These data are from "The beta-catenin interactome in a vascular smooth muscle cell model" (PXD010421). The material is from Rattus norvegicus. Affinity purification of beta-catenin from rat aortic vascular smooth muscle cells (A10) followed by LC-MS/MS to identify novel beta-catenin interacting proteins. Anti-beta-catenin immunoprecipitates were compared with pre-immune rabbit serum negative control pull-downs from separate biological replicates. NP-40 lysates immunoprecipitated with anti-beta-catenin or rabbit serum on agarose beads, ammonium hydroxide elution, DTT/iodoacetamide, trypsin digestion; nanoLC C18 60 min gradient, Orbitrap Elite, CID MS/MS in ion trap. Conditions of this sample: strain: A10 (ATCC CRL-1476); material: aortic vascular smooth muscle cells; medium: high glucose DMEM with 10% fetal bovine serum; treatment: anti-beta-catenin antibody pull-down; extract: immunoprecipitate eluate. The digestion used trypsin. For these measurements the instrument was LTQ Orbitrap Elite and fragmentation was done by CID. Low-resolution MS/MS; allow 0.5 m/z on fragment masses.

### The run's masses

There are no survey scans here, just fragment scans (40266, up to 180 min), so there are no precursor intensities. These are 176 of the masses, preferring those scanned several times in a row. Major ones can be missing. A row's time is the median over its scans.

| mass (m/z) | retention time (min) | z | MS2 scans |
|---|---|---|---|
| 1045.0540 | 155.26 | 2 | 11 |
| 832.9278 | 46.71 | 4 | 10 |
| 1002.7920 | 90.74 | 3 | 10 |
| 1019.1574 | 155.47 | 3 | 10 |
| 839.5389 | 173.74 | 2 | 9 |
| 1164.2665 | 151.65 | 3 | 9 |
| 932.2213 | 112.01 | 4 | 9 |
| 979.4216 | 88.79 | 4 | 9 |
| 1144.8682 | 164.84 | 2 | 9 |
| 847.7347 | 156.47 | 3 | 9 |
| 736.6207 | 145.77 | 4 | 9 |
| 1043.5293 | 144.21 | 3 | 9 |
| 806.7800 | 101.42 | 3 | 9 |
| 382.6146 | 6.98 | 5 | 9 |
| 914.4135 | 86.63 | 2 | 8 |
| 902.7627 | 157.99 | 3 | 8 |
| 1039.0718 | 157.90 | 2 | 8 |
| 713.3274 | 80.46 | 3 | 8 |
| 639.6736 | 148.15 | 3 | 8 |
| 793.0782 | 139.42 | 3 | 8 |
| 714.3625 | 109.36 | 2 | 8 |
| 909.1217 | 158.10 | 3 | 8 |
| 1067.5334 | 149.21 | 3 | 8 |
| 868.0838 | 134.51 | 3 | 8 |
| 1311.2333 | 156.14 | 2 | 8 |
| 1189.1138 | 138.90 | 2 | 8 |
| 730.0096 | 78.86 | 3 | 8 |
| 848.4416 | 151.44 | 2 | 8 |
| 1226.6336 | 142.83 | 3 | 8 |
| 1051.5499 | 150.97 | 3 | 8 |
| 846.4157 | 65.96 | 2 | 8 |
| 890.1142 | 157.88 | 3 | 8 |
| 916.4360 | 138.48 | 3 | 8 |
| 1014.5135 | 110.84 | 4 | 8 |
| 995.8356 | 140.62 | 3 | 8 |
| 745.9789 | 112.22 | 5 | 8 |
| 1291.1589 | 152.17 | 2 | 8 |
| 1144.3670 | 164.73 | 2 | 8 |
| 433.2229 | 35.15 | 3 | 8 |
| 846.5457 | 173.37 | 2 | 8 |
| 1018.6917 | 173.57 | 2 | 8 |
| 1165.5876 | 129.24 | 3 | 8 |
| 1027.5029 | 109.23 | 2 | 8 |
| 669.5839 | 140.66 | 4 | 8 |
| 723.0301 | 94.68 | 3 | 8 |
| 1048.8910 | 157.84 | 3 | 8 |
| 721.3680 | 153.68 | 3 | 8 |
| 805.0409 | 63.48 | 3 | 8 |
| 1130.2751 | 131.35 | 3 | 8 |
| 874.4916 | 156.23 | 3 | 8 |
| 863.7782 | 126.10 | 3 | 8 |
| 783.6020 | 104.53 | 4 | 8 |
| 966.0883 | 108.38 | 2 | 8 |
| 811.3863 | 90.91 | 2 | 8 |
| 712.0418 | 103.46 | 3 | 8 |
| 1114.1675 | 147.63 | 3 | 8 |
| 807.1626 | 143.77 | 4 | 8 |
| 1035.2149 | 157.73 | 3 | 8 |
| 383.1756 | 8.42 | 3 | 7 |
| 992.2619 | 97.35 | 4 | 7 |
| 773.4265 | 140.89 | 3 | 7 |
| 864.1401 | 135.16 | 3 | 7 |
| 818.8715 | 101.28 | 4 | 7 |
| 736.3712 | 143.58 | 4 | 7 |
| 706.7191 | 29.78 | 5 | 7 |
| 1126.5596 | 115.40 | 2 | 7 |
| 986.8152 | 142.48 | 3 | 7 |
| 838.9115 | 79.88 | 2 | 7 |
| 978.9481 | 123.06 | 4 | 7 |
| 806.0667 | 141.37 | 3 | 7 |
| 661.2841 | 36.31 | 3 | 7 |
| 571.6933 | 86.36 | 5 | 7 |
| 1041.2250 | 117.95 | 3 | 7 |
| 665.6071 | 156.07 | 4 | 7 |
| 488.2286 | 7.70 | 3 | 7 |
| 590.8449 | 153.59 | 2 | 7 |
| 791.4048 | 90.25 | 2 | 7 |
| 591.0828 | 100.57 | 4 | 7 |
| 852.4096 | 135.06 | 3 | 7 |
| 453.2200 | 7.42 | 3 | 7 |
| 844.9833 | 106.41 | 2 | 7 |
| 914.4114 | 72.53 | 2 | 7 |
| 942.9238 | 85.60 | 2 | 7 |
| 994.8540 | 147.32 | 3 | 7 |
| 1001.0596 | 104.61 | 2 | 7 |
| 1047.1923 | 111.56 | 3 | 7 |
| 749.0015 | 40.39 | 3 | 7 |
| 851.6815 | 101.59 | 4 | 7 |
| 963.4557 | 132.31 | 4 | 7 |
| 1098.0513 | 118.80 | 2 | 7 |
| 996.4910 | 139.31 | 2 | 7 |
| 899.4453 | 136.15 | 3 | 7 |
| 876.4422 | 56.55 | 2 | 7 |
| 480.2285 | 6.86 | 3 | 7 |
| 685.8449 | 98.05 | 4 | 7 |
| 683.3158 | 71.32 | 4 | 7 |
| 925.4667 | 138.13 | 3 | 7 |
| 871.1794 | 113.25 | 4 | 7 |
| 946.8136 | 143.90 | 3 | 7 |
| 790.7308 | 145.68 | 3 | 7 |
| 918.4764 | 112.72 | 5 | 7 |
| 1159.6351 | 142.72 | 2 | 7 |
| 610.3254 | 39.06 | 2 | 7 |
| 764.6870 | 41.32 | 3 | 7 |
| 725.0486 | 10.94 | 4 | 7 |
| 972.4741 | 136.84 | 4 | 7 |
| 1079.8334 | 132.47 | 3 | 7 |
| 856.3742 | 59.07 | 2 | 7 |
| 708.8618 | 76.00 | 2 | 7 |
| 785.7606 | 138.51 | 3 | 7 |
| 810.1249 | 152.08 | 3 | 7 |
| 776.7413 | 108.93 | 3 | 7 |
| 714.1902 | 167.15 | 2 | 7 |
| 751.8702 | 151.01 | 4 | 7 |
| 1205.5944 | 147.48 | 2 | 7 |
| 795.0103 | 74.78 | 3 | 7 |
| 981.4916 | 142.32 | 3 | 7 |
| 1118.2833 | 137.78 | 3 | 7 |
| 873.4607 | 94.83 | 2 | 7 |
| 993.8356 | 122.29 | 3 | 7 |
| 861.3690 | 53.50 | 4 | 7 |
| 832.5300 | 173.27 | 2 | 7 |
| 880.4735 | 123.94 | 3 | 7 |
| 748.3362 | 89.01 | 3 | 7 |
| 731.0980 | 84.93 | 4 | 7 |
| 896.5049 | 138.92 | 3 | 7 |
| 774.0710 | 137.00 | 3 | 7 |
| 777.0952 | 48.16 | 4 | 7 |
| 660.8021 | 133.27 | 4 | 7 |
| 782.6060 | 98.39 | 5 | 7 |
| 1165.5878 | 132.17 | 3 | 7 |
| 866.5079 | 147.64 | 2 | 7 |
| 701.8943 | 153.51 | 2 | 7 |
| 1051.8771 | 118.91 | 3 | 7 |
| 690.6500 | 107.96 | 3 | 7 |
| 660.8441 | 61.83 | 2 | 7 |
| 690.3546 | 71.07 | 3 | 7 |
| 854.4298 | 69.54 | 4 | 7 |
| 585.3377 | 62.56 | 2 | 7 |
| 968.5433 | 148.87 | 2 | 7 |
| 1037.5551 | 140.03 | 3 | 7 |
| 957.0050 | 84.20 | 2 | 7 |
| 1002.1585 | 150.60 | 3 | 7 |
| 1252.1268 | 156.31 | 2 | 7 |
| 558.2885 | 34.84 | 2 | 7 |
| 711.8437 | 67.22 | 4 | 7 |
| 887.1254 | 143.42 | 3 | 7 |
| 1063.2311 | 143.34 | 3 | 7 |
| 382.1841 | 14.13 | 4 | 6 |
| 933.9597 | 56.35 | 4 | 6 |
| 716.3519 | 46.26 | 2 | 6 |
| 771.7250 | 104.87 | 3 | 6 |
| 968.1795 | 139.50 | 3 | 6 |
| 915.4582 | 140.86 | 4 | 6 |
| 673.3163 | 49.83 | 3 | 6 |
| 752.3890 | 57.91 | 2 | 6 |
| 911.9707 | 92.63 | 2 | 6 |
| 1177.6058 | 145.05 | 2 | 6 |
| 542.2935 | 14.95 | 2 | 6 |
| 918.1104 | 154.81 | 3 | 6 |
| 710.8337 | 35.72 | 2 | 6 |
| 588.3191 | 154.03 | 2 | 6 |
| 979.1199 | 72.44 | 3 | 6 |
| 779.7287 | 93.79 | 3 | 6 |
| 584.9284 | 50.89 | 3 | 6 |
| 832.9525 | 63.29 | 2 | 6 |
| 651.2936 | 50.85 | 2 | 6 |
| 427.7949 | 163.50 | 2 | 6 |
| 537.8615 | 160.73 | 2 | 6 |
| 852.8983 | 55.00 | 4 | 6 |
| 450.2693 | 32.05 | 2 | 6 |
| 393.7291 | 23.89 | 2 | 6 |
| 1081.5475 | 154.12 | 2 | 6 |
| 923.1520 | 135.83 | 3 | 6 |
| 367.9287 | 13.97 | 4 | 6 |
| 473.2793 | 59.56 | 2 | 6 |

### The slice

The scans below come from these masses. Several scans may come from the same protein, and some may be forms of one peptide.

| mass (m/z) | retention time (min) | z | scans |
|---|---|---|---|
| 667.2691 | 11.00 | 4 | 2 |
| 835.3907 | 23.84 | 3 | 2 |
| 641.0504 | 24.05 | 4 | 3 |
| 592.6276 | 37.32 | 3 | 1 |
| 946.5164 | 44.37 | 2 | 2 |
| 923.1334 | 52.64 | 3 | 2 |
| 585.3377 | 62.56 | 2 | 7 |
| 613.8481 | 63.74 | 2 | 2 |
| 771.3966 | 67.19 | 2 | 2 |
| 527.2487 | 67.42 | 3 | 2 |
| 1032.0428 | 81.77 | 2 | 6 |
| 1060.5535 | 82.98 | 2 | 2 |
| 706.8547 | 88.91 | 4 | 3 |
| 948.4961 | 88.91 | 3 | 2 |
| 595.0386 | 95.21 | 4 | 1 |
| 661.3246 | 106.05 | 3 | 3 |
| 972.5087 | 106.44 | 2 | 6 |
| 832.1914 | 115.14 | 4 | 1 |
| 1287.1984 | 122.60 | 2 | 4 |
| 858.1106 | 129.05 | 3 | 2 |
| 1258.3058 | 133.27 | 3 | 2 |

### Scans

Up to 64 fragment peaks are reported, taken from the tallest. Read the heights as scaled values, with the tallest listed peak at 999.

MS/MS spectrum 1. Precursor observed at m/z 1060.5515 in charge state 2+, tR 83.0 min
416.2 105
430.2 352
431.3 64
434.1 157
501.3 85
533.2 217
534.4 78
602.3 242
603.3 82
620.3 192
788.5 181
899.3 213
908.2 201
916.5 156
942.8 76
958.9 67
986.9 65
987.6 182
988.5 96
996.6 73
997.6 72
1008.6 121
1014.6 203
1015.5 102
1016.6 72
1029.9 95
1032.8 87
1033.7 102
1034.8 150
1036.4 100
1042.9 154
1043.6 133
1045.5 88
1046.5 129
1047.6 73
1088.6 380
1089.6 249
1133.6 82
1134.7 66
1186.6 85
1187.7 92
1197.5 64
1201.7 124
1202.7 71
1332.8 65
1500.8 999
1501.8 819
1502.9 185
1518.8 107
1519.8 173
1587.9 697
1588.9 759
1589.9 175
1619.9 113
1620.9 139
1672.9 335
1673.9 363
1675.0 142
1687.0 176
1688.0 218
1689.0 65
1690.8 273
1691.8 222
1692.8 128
Ranking:
  (+57.02)-FTQVSPTTLTAQWTAPSVK	0.60
From: Fibronectin (Fn1, P04937), if the peptide is right
Annotated peaks:
mz,ion
416.2,b3-H2O
430.2,y4
431.3,y4 isotope
434.1,b3
501.3,y5
533.2,b4
602.3,y6 or b5-H2O
620.3,b5
788.5,y7
908.2,y17++
916.5,y8
958.9,y18++
987.6,y9
988.5,y9 isotope
1014.6,b9-H2O
1032.8,b9
1088.6,y10
1089.6,y10 isotope
1133.6,b10
1134.7,b10 isotope
1186.6,b11-H2O
1187.7,b11-NH3
1201.7,y11
1202.7,y11 isotope
1332.8,b12
1500.8,y14
1501.8,y14 isotope
1518.8,b13
1587.9,y15
1588.9,y15 isotope
1619.9,b14
1620.9,b14 isotope
1672.9,b15-H2O
1673.9,b15-H2O isotope
1687.0,y16
1688.0,y16 isotope
1690.8,b15
1691.8,b15 isotope

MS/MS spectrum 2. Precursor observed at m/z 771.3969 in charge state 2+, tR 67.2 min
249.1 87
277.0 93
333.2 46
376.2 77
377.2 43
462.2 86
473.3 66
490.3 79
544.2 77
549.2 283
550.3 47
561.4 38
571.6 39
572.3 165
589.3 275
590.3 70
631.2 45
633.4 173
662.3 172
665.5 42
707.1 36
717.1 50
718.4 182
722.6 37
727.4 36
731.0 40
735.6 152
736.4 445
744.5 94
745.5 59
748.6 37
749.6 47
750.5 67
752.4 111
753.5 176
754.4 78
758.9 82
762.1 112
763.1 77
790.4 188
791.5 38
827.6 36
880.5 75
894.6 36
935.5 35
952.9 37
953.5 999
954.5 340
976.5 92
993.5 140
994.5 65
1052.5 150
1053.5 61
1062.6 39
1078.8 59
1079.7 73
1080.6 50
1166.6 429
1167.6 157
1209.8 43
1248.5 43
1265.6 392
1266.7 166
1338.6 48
Ranking:
  YIVNVYQISEEGK	0.99
From: Fibronectin (Fn1, P04937)
Annotated peaks:
mz,ion
249.1,a2
277.0,b2
333.2,y3
376.2,b3
462.2,y4
473.3,b4-NH3
490.3,b4
549.2,y5
550.3,y5 isotope
561.4,a5
572.3,b5-NH3
589.3,b5
590.3,b5 isotope
633.4,y11++
662.3,y6
752.4,b6
790.4,y7
791.5,y7 isotope
880.5,b7
935.5,y8-H2O
953.5,y8
954.5,y8 isotope
976.5,b8-NH3
993.5,b8
994.5,b8 isotope
1052.5,y9
1053.5,y9 isotope
1062.6,b9-H2O
1166.6,y10
1167.6,y10 isotope
1248.5,y11-NH3
1265.6,y11
1266.7,y11 isotope
1338.6,b11

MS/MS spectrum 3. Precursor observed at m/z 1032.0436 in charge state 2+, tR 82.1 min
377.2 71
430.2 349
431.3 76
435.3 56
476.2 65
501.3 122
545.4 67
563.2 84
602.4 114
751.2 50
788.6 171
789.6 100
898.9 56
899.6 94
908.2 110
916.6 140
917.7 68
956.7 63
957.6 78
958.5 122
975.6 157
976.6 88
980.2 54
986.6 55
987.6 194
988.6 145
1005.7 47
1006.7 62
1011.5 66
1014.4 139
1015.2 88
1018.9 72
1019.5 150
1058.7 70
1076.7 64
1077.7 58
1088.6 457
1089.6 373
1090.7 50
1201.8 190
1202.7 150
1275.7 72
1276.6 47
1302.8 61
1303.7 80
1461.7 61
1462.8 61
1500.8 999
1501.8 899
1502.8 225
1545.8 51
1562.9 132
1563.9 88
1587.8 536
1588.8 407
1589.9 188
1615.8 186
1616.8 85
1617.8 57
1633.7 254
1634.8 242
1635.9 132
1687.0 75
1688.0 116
Ranking:
  FTQVSPTTLTAQWTAPSVK	0.99
From: Fibronectin (Fn1, P04937)
Annotated peaks:
mz,ion
377.2,b3
430.2,y4
431.3,y4 isotope
476.2,b4
501.3,y5
545.4,b5-H2O
563.2,b5
602.4,y6
751.2,y14++
788.6,y7
789.6,y7 isotope
908.2,y17++
916.6,y8
917.7,y8 isotope
957.6,b9-H2O
958.5,b9-NH3 or y18++
975.6,b9
976.6,b9 isotope
987.6,y9
988.6,y9 isotope
1058.7,b10-H2O
1076.7,b10
1088.6,y10
1089.6,y10 isotope
1201.8,y11
1202.7,y11 isotope
1275.7,b12
1276.6,b12 isotope
1302.8,y12
1461.7,b13
1462.8,b13 isotope
1500.8,y14
1501.8,y14 isotope
1545.8,b14-NH3
1562.9,b14
1563.9,b14 isotope
1587.8,y15
1588.8,y15 isotope
1615.8,b15-H2O
1633.7,b15
1634.8,b15 isotope
1687.0,y16

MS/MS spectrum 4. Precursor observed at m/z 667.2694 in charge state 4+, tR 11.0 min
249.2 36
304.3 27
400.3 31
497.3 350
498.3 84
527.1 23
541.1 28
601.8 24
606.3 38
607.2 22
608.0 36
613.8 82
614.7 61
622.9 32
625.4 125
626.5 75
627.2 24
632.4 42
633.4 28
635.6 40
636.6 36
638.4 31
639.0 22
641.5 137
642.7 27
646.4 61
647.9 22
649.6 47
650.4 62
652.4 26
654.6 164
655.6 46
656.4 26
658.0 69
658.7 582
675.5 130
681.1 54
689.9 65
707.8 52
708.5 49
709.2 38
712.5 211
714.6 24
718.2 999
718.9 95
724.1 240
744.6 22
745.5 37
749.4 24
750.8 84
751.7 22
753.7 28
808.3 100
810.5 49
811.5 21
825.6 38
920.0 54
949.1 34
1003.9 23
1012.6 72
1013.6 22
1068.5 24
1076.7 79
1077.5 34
Ranking:
  EDGNEEDKENQGDETQGQQPPQR plus a calcium ion in place of two protons (+37.947 Da), site not determined	0.90
From: Y-box-binding protein 1 (Ybx1, P62961)
Annotated peaks:
mz,ion
400.3,y3
497.3,y4
498.3,y4 isotope
625.4,y5
689.9,y12++
808.3,y21+++
810.5,y7
811.5,y7 isotope

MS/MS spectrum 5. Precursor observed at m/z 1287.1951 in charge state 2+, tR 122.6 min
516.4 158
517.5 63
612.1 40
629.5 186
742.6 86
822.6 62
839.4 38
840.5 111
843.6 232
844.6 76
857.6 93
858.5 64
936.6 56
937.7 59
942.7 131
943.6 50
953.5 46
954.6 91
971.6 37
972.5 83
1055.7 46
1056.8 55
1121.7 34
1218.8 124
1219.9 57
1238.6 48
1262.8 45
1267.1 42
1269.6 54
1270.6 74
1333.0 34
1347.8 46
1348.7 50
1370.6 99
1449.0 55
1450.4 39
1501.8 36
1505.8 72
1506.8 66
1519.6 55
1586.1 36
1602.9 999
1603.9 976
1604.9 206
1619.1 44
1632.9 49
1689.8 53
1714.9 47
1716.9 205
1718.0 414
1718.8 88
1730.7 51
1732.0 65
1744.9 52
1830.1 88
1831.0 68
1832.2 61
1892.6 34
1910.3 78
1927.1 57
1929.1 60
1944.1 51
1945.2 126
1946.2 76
Ranking:
  NSITLTNLNPGTEYIVTIIAVNGR	0.99
From: Fibronectin (Fn1, P04937)
Annotated peaks:
mz,ion
516.4,y5
517.5,y5 isotope
629.5,y6
742.6,y7
839.4,b8-H2O
840.5,b8-NH3
843.6,y8
844.6,y8 isotope
857.6,b8
858.5,b8 isotope
942.7,y9
953.5,b9-H2O
954.6,b9-NH3
971.6,b9
972.5,y18++
1055.7,y10
1218.8,y11
1219.9,y11 isotope
1347.8,y12
1449.0,y13
1501.8,b14-NH3
1505.8,y14
1506.8,y14 isotope
1602.9,y15
1603.9,y15 isotope
1716.9,y16
1830.1,y17
1831.0,y17 isotope
1944.1,y18
1945.2,b18
1946.2,b18 isotope

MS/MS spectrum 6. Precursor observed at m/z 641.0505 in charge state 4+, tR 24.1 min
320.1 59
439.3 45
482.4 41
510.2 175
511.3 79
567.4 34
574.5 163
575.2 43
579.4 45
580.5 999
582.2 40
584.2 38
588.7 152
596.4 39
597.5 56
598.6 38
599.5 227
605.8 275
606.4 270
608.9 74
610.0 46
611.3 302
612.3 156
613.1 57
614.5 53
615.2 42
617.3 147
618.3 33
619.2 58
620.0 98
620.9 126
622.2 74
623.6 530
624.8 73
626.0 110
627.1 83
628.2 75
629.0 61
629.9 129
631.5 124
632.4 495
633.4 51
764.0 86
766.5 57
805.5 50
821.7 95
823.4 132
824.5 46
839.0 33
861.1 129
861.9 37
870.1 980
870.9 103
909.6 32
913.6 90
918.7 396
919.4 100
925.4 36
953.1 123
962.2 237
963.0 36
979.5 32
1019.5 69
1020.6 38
Ranking:
  (+57.02)-RPGAAEPSPDGTTGHTYNQYTQR	0.35
From: Fibronectin (Fn1, P04937), if the peptide is right
Annotated peaks:
mz,ion
439.3,b4
510.2,b5
511.3,b5 isotope
567.4,y4
580.5,y15+++
605.8,y9++
611.3,a6
764.0,y13++
821.7,y14++
823.4,b8
824.5,b8 isotope
861.1,y15-H2O++
870.1,y15++
913.6,y16++
953.1,y17-H2O++
962.2,y17++

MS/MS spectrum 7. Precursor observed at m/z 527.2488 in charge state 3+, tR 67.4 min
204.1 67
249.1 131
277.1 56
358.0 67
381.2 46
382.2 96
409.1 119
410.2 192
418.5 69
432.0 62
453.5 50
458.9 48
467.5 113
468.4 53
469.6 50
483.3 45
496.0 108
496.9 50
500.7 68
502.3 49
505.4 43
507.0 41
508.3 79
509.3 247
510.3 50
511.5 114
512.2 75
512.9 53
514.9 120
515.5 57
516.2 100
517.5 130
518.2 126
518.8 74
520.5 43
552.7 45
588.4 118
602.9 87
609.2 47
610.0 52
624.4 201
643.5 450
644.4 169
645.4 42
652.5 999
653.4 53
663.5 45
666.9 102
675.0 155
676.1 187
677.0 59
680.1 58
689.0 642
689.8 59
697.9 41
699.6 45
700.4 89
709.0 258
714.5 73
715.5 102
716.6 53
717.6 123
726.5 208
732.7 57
Ranking:
  YIVNVYQISEEGK plus a calcium ion in place of two protons (+37.947 Da), site not determined	0.90
From: Fibronectin (Fn1, P04937)
Annotated peaks:
mz,ion
204.1,y2
249.1,a2
277.1,b2
602.9,y10++
624.4,b10++
643.5,y11-H2O++
652.5,y11++
689.0,b11++
709.0,y12++
717.6,b12++

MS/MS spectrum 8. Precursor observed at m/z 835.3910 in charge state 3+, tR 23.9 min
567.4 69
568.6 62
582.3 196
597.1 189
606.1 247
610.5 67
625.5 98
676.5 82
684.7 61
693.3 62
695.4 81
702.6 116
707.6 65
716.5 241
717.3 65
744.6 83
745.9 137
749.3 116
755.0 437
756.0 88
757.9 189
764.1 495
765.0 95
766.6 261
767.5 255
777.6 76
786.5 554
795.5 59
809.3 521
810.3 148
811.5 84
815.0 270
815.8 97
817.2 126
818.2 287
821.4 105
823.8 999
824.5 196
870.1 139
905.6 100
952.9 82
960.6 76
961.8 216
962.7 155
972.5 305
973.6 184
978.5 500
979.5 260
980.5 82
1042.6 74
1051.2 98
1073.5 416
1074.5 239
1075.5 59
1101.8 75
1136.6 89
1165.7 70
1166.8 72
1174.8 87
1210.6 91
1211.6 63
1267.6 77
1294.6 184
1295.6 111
Ranking:
  RPGAAEPSPDGTTGHTYNQYTQR	0.99
From: Fibronectin (Fn1, P04937)
Annotated peaks:
mz,ion
567.4,y4
582.3,b6
610.5,b13-H2O++
695.4,y5
716.5,b15++
749.3,b8-NH3
755.0,y13-H2O++
757.9,b16-H2O++
764.1,y13++
809.3,y6
810.3,y6 isotope
821.4,y14++
870.1,y15++
905.6,b18++
961.8,y17++
972.5,y7
973.6,y7 isotope
978.5,b10
979.5,b10 isotope
1051.2,b20++
1073.5,y8
1074.5,y8 isotope
1101.8,b21++
1136.6,b12
1174.8,y22++
1210.6,y9
1211.6,y9 isotope
1267.6,y10
1294.6,b14
1295.6,b14 isotope

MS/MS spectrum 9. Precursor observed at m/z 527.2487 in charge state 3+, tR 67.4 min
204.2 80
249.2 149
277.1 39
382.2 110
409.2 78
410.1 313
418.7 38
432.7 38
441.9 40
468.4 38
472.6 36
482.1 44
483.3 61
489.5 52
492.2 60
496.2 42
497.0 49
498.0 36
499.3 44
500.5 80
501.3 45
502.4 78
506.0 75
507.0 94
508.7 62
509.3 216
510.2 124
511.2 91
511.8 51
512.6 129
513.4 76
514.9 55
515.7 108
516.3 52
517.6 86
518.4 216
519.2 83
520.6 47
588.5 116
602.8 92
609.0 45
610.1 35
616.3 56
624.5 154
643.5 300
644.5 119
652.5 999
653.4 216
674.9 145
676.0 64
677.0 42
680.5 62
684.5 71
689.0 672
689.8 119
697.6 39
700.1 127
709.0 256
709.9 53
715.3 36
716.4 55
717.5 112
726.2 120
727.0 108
The same precursor as scan 7 and at about the same time. A modification may sit on another residue here, which would move the fragments between the two sites. Recurring here: scan 7's b2, b11++, b12++, y2, y10++, y11++ and y12++.
Ranking:
  YIVNVYQISEEGK with a calcium ion in place of two protons (+37.947 Da) (unlocalised)	0.90
From: Fibronectin (Fn1, P04937)
Annotated peaks:
mz,ion
204.2,y2
249.2,a2
277.1,b2
602.8,y10++
643.5,y11-H2O++
652.5,y11++
689.0,b11++
709.0,y12++
717.5,b12++

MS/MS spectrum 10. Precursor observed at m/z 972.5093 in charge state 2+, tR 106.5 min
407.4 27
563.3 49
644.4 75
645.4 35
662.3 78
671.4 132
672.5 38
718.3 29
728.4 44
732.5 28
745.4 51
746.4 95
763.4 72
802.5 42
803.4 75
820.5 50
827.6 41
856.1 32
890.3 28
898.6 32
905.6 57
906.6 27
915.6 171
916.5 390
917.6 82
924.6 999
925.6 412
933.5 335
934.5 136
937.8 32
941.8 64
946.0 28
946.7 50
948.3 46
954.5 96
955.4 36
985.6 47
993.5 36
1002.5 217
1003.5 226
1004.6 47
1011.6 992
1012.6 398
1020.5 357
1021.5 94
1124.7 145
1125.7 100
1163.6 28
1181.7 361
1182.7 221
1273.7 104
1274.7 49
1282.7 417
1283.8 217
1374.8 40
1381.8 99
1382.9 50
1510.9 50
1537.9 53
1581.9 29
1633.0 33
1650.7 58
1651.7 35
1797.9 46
Ranking:
  NTFAEVTGLSPGVTYLFK	0.99
From: Fibronectin (Fn1, P04937)
Annotated peaks:
mz,ion
407.4,y3
563.3,b5
644.4,b6-H2O
662.3,b6
671.4,y5
672.5,y5 isotope
745.4,b7-H2O
746.4,b7-NH3
763.4,b7
802.5,b8-H2O
803.4,b8-NH3
820.5,b8
827.6,y7
905.6,a9
915.6,y17++ or b9-H2O
916.5,b9-NH3
917.6,b9-NH3 isotope
924.6,y8
925.6,y8 isotope
933.5,b9
934.5,b9 isotope
993.5,y9-H2O
1002.5,b10-H2O
1003.5,b10-NH3
1004.6,b10-NH3 isotope
1011.6,y9
1012.6,y9 isotope
1020.5,b10
1021.5,b10 isotope
1124.7,y10
1125.7,y10 isotope
1163.6,y11-H2O
1181.7,y11
1182.7,y11 isotope
1273.7,b13
1274.7,b13 isotope
1282.7,y12
1283.8,y12 isotope
1374.8,b14
1381.8,y13
1382.9,y13 isotope
1510.9,y14
1537.9,b15
1581.9,y15
1633.0,b16-H2O
1650.7,b16
1651.7,b16 isotope
1797.9,b17

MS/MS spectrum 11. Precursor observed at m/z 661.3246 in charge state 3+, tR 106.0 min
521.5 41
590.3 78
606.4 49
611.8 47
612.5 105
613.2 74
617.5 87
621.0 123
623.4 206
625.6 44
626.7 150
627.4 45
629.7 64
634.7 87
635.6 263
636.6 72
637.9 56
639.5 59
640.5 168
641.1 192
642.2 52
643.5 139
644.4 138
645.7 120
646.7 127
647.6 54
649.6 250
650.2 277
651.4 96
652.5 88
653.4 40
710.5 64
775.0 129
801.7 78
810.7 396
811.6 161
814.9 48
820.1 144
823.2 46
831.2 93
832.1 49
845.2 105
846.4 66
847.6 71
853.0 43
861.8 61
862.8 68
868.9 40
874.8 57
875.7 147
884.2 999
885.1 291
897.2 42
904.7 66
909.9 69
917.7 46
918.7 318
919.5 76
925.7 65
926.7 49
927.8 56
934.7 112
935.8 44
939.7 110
Ranking: unknown

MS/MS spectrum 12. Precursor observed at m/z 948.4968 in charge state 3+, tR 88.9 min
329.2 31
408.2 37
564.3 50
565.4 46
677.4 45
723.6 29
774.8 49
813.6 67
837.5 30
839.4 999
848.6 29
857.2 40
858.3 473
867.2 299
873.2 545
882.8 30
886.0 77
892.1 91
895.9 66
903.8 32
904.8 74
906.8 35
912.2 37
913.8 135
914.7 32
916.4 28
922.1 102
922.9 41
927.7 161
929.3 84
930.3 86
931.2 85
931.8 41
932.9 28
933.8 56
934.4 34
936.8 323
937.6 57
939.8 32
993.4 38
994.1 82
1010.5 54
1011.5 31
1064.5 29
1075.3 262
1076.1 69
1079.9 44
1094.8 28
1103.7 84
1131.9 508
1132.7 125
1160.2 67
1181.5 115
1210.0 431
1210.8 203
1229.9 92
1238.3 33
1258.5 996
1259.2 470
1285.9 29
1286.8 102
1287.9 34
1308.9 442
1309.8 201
Ranking:
  (+57.02)-GLTPGVIYEGQLISIQQYGHQEVTR	0.30
From: Fibronectin (Fn1, P04937), if the peptide is right
Annotated peaks:
mz,ion
329.2,b3
408.2,b4-H2O
564.3,b6-H2O
677.4,b7-H2O
723.6,y12++
839.4,y22+++
858.3,b8
873.2,y23+++
929.3,y16++
993.4,y17++
1075.3,y18++
1131.9,y19++
1181.5,y20++
1210.0,y21++
1258.5,y22++
1308.9,y23++

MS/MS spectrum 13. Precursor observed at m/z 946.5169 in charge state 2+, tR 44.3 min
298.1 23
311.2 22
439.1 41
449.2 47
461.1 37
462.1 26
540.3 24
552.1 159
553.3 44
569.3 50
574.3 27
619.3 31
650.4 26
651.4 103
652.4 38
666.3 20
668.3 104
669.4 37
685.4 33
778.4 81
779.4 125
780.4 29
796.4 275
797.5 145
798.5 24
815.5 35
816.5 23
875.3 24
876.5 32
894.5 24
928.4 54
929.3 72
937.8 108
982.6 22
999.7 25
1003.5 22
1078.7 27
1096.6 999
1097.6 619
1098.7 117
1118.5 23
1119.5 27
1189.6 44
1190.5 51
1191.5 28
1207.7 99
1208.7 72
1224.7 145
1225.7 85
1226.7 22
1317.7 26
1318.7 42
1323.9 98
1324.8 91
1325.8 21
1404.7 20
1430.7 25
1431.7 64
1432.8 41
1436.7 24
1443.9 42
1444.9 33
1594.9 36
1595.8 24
Ranking:
  QAQQIVQPPSPVAVSQSK	0.90
From: Fibronectin (Fn1, P04937)
Annotated peaks:
mz,ion
311.2,b3-NH3
439.1,b4-NH3
449.2,y4
569.3,b5
619.3,y6
650.4,b6-H2O
651.4,b6-NH3
652.4,b6-NH3 isotope
668.3,b6
669.4,b6 isotope
778.4,b7-H2O
779.4,b7-NH3
780.4,b7-NH3 isotope
796.4,b7
815.5,y8
816.5,y8 isotope
876.5,b8-NH3
937.8,prec-H2O++
982.6,y10-NH3
1078.7,y11-H2O
1096.6,y11
1097.6,y11 isotope
1207.7,y12-NH3
1208.7,y12-NH3 isotope
1224.7,y12
1225.7,y12 isotope
1323.9,y13
1324.8,y13 isotope
1443.9,b14
1444.9,b14 isotope

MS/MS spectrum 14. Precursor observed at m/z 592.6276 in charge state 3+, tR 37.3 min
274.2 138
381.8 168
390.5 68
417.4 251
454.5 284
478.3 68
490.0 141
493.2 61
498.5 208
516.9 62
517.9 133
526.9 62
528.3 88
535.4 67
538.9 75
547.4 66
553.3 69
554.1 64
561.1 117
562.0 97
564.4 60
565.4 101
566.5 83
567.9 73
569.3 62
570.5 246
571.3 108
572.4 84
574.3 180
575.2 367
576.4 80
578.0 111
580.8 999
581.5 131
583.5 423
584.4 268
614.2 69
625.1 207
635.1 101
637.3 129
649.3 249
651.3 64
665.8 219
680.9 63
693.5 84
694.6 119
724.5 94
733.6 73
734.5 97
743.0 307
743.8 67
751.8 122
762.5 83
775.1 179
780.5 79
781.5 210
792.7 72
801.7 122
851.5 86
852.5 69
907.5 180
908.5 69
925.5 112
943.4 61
Ranking:
  (+57.02)-HVLQSASAGSGSFTDVR	0.45
  H(+57.02)VLQSASAGSGSFTDVR	0.15
From: Fibronectin (Fn1, P04937), if the peptide is right
Annotated peaks for the leading candidate:
mz,ion
274.2,y2
417.4,b8-H2O++
498.5,b10++
517.9,b11-H2O++
526.9,b11++
535.4,b4
570.5,b12++
578.0,y12++
637.3,y5
693.5,b6
694.6,b14++
724.5,y6
743.0,b15-H2O++
751.8,b15++
762.5,b7-H2O
780.5,b7
781.5,y7
801.7,b16++
851.5,b8
925.5,y9

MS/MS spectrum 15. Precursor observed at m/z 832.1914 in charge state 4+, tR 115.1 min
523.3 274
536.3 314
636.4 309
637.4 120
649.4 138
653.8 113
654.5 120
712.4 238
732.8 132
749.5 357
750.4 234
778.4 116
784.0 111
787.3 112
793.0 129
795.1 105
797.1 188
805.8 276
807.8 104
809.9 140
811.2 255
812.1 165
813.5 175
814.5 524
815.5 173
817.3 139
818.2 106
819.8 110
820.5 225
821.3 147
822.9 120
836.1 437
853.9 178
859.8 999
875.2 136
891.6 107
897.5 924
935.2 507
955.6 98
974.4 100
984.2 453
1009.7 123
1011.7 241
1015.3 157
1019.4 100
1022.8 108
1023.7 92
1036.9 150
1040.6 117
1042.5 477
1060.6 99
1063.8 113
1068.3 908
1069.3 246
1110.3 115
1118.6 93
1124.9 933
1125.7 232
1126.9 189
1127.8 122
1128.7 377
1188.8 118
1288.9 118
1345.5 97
Ranking:
  (+57.02)-SIVNYKPKIDQLEGDHQLIQEALIFDNK	0.25
  SIVNYKPKIDQLEGDH(+57.02)QLIQEALIFDNK	0.15
  SIVNYKPKID(+57.02)QLEGDHQLIQEALIFDNK	0.05
From: Alpha-actinin-1 (Actn1, Q9Z1P2), if the peptide is right
Annotated peaks for the leading candidate:
mz,ion
523.3,y4
636.4,y5
637.4,y5 isotope
749.5,y6
820.5,y7
836.1,b21+++
859.8,b22+++
897.5,b23+++
935.2,b24+++ or y16++
984.2,b25+++
1068.3,b18++
1124.9,b19++

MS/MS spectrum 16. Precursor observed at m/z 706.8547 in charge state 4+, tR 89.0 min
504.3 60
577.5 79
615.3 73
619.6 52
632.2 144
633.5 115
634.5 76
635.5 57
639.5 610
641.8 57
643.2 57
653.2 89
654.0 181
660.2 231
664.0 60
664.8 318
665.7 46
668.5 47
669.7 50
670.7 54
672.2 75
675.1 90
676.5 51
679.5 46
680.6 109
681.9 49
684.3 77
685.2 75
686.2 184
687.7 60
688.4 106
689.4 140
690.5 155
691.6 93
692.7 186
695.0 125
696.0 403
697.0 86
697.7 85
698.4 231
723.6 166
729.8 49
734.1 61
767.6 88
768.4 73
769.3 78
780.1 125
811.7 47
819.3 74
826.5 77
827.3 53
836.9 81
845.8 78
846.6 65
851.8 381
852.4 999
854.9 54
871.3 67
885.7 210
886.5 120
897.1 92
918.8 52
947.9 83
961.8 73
Ranking:
  GLTPGVIYEGQLISIQQYGHQEVTR with a calcium ion in place of two protons (+37.947 Da) (unlocalised)	0.90
From: Fibronectin (Fn1, P04937)
Annotated peaks:
mz,ion
504.3,y4
632.2,y5
690.5,b13++
723.6,y12++
767.6,y19+++
769.3,y6
780.1,y13++
826.5,y7
836.9,y14++
851.8,y22+++
885.7,y23+++

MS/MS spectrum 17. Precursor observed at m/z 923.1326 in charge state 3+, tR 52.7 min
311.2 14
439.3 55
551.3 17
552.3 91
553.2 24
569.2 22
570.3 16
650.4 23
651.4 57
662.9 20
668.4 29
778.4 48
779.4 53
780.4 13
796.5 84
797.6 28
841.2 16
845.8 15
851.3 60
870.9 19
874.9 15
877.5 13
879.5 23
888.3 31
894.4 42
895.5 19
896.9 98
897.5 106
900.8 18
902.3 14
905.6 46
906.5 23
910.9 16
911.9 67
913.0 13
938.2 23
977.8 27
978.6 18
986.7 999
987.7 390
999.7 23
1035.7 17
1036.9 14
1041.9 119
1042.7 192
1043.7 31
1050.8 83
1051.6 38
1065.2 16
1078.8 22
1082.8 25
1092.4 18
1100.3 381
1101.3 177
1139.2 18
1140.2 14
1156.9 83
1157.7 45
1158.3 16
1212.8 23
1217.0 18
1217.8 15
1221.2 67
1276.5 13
Relative to scan 13, the neutral mass is about 875.36 Da heavier. The peaks in common include that scan's b5, b6 and b7.
Ranking:
  QAQQIVQPPSPVAVSQSKPGC(+57.02)FDNGK	0.90
From: Fibronectin (Fn1, P04937)
Annotated peaks:
mz,ion
439.3,b4-NH3
552.3,b5-NH3
553.2,b5-NH3 isotope
569.2,b5
650.4,b6-H2O
651.4,b6-NH3
662.9,y12++
668.4,b6
778.4,b7-H2O
796.5,b7
894.4,y8
895.5,y8 isotope
986.7,y19++
1041.9,y20-H2O++ or y20-NH3++
1050.8,y20++
1100.3,y21++
1156.9,y22++
1157.7,b11-NH3

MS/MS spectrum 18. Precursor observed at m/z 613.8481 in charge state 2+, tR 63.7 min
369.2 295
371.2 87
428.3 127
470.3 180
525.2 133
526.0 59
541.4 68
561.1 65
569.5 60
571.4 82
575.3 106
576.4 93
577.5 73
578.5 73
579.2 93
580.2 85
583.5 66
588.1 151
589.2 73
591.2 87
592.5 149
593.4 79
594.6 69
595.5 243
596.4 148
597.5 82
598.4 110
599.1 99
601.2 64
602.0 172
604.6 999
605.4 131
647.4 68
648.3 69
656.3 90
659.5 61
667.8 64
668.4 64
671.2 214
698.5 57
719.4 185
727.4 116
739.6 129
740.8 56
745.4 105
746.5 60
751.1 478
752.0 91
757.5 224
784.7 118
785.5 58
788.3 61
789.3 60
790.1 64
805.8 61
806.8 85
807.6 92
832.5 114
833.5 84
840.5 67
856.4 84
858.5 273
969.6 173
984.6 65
Ranking:
  (+57.02)-TVLVTWTPPR	0.70
From: Fibronectin (Fn1, P04937), if the peptide is right
Annotated peaks:
mz,ion
369.2,y3
371.2,b3
470.3,y4 or b4
571.4,b5
604.6,prec-H2O++
656.3,y5
757.5,y6 or b6
840.5,b7-H2O
856.4,y7
858.5,b7
969.6,y8

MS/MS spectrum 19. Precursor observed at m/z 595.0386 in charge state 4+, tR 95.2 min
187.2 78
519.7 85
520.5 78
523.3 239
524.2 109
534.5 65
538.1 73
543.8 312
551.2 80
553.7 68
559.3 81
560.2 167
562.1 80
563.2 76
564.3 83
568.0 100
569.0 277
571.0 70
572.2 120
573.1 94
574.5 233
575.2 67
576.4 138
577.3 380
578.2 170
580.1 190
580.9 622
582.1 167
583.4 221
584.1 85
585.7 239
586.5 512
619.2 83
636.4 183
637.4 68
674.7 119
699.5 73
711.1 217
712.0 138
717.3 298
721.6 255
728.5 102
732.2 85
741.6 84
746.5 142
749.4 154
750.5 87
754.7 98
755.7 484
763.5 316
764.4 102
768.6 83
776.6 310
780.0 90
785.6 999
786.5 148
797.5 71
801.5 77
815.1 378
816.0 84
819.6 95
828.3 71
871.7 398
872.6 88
Ranking:
  IDQLEGDHQLIQEALIFDNK and a calcium ion in place of two protons (+37.947 Da), position not fixed by the fragments	0.40
From: Alpha-actinin-1 (Actn1, Q9Z1P2), if the peptide is right
Annotated peaks:
mz,ion
523.3,y4
524.2,y4 isotope
538.1,b9++
562.1,y14+++
636.4,y5
717.3,y18+++
749.4,y6
750.5,y6 isotope
755.7,y19+++
815.1,b14++
871.7,b15++

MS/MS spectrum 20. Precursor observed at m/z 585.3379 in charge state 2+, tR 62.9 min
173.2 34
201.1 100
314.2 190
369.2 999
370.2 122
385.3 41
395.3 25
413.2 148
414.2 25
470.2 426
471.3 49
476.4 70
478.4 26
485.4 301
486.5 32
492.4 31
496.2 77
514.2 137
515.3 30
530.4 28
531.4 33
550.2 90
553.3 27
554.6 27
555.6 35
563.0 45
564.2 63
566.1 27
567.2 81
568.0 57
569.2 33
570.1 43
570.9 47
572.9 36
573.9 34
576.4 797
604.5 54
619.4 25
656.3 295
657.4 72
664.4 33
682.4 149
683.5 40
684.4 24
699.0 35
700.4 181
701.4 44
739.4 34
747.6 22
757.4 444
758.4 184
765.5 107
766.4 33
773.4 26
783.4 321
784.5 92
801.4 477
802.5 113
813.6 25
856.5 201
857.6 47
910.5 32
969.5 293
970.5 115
Ranking:
  TVLVTWTPPR	0.99
From: Fibronectin (Fn1, P04937)
Annotated peaks:
mz,ion
173.2,a2
201.1,b2
314.2,b3
369.2,y3
370.2,y3 isotope
385.3,a4
395.3,b4-H2O
413.2,b4
414.2,b4 isotope
470.2,y4
471.3,y4 isotope
485.4,y8++
496.2,b5-H2O
514.2,b5
515.3,b5 isotope
576.4,prec-H2O++
656.3,y5
657.4,y5 isotope
682.4,b6-H2O
683.5,b6-H2O isotope
700.4,b6
701.4,b6 isotope
739.4,y6-H2O
757.4,y6
758.4,y6 isotope
773.4,a7
783.4,b7-H2O
784.5,b7-H2O isotope
801.4,b7
802.5,b7 isotope
856.5,y7
857.6,y7 isotope
969.5,y8
970.5,y8 isotope

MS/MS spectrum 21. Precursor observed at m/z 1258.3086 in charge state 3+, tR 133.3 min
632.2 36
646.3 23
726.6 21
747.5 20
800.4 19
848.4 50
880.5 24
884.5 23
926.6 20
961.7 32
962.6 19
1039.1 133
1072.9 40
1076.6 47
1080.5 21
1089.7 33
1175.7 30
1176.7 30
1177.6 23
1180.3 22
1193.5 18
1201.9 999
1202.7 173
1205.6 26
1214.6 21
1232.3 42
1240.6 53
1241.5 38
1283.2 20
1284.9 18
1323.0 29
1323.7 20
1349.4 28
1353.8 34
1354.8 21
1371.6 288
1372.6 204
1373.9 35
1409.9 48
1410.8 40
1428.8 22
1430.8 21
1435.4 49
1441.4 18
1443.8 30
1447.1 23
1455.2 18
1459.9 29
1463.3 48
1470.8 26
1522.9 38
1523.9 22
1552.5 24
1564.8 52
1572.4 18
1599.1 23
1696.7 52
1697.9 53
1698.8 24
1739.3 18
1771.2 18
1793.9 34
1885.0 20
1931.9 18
Ranking:
  DDKESAPISDTVIPEVPQLTDLSFVDITDSSIGLR	0.90
From: Fibronectin (Fn1, P04937)
Annotated peaks:
mz,ion
646.3,b6
747.5,y7
848.4,y8
1039.1,y19++
1076.6,y10
1175.7,y11
1201.9,y22++
1240.6,b12-H2O
1241.5,b12-H2O isotope
1353.8,b13-H2O
1354.8,b13-H2O isotope
1371.6,b13
1372.6,b13 isotope
1409.9,y13
1410.8,y13 isotope
1463.3,b27++
1522.9,y14
1523.9,y14 isotope
1696.7,b16
1697.9,b16 isotope
1793.9,b17

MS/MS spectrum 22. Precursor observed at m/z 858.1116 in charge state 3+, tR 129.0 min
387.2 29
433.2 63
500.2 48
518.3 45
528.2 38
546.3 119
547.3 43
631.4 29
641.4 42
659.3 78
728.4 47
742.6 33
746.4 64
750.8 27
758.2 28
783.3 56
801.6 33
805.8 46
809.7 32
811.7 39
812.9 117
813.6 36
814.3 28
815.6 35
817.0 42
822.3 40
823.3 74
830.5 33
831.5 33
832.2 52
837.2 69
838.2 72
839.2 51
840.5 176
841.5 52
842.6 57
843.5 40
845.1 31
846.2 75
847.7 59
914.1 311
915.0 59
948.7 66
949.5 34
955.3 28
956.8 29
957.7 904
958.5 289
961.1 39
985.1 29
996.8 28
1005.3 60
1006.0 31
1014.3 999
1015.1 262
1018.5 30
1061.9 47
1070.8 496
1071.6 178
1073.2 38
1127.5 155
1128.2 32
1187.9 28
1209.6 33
Ranking: unknown

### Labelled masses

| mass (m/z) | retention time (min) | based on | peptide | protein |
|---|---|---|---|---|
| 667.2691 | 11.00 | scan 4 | EDGNEEDKENQGDETQGQQPPQR plus a calcium ion in place of two protons (+37.947 Da), site not determined | Ybx1 |
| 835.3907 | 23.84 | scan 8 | RPGAAEPSPDGTTGHTYNQYTQR | Fn1 |
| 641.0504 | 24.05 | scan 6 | (+57.02)-RPGAAEPSPDGTTGHTYNQYTQR (only a guess) | Fn1, if the peptide is right |
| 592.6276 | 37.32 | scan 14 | (+57.02)-HVLQSASAGSGSFTDVR (only a guess) | Fn1, if the peptide is right |
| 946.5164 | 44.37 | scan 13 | QAQQIVQPPSPVAVSQSK | Fn1 |
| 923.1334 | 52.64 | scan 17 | QAQQIVQPPSPVAVSQSKPGC(+57.02)FDNGK | Fn1 |
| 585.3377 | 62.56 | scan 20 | TVLVTWTPPR | Fn1 |
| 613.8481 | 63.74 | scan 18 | (+57.02)-TVLVTWTPPR (uncertain) | Fn1, if the peptide is right |
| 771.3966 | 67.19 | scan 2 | YIVNVYQISEEGK | Fn1 |
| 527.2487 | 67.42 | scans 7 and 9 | YIVNVYQISEEGK plus a calcium ion in place of two protons (+37.947 Da), site not determined | Fn1 |
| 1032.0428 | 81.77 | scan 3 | FTQVSPTTLTAQWTAPSVK | Fn1 |
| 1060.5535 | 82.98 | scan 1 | (+57.02)-FTQVSPTTLTAQWTAPSVK (uncertain) | Fn1, if the peptide is right |
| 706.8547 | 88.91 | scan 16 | GLTPGVIYEGQLISIQQYGHQEVTR, carrying a calcium ion in place of two protons (+37.947 Da) at an undetermined site | Fn1 |
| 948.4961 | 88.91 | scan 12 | (+57.02)-GLTPGVIYEGQLISIQQYGHQEVTR (only a guess) | Fn1, if the peptide is right |
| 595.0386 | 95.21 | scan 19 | IDQLEGDHQLIQEALIFDNK and a calcium ion in place of two protons (+37.947 Da), position not fixed by the fragments (only a guess) | Actn1, if the peptide is right |
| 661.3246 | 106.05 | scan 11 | no label | - |
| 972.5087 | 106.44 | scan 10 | NTFAEVTGLSPGVTYLFK | Fn1 |
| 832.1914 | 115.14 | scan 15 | (+57.02)-SIVNYKPKIDQLEGDHQLIQEALIFDNK (only a guess) | Actn1, if the peptide is right |
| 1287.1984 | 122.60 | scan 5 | NSITLTNLNPGTEYIVTIIAVNGR | Fn1 |
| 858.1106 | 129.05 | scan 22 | no label | - |
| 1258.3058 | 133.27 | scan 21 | DDKESAPISDTVIPEVPQLTDLSFVDITDSSIGLR | Fn1 |

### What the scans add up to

- Scans 2, 3, 5, 7, 8, 9, 10, 13, 16, 17, 20 and 21: 10 peptides of Fibronectin (Fn1, P04937). These scans cover residues 33-58, 670-694, 785-797, 958-975, 1011-1020, 1251-1285, 1501-1524, 1820-1838 and 2425-2447 of its 2477 residues. Scans 1, 6, 12, 14 and 18 may belong here too.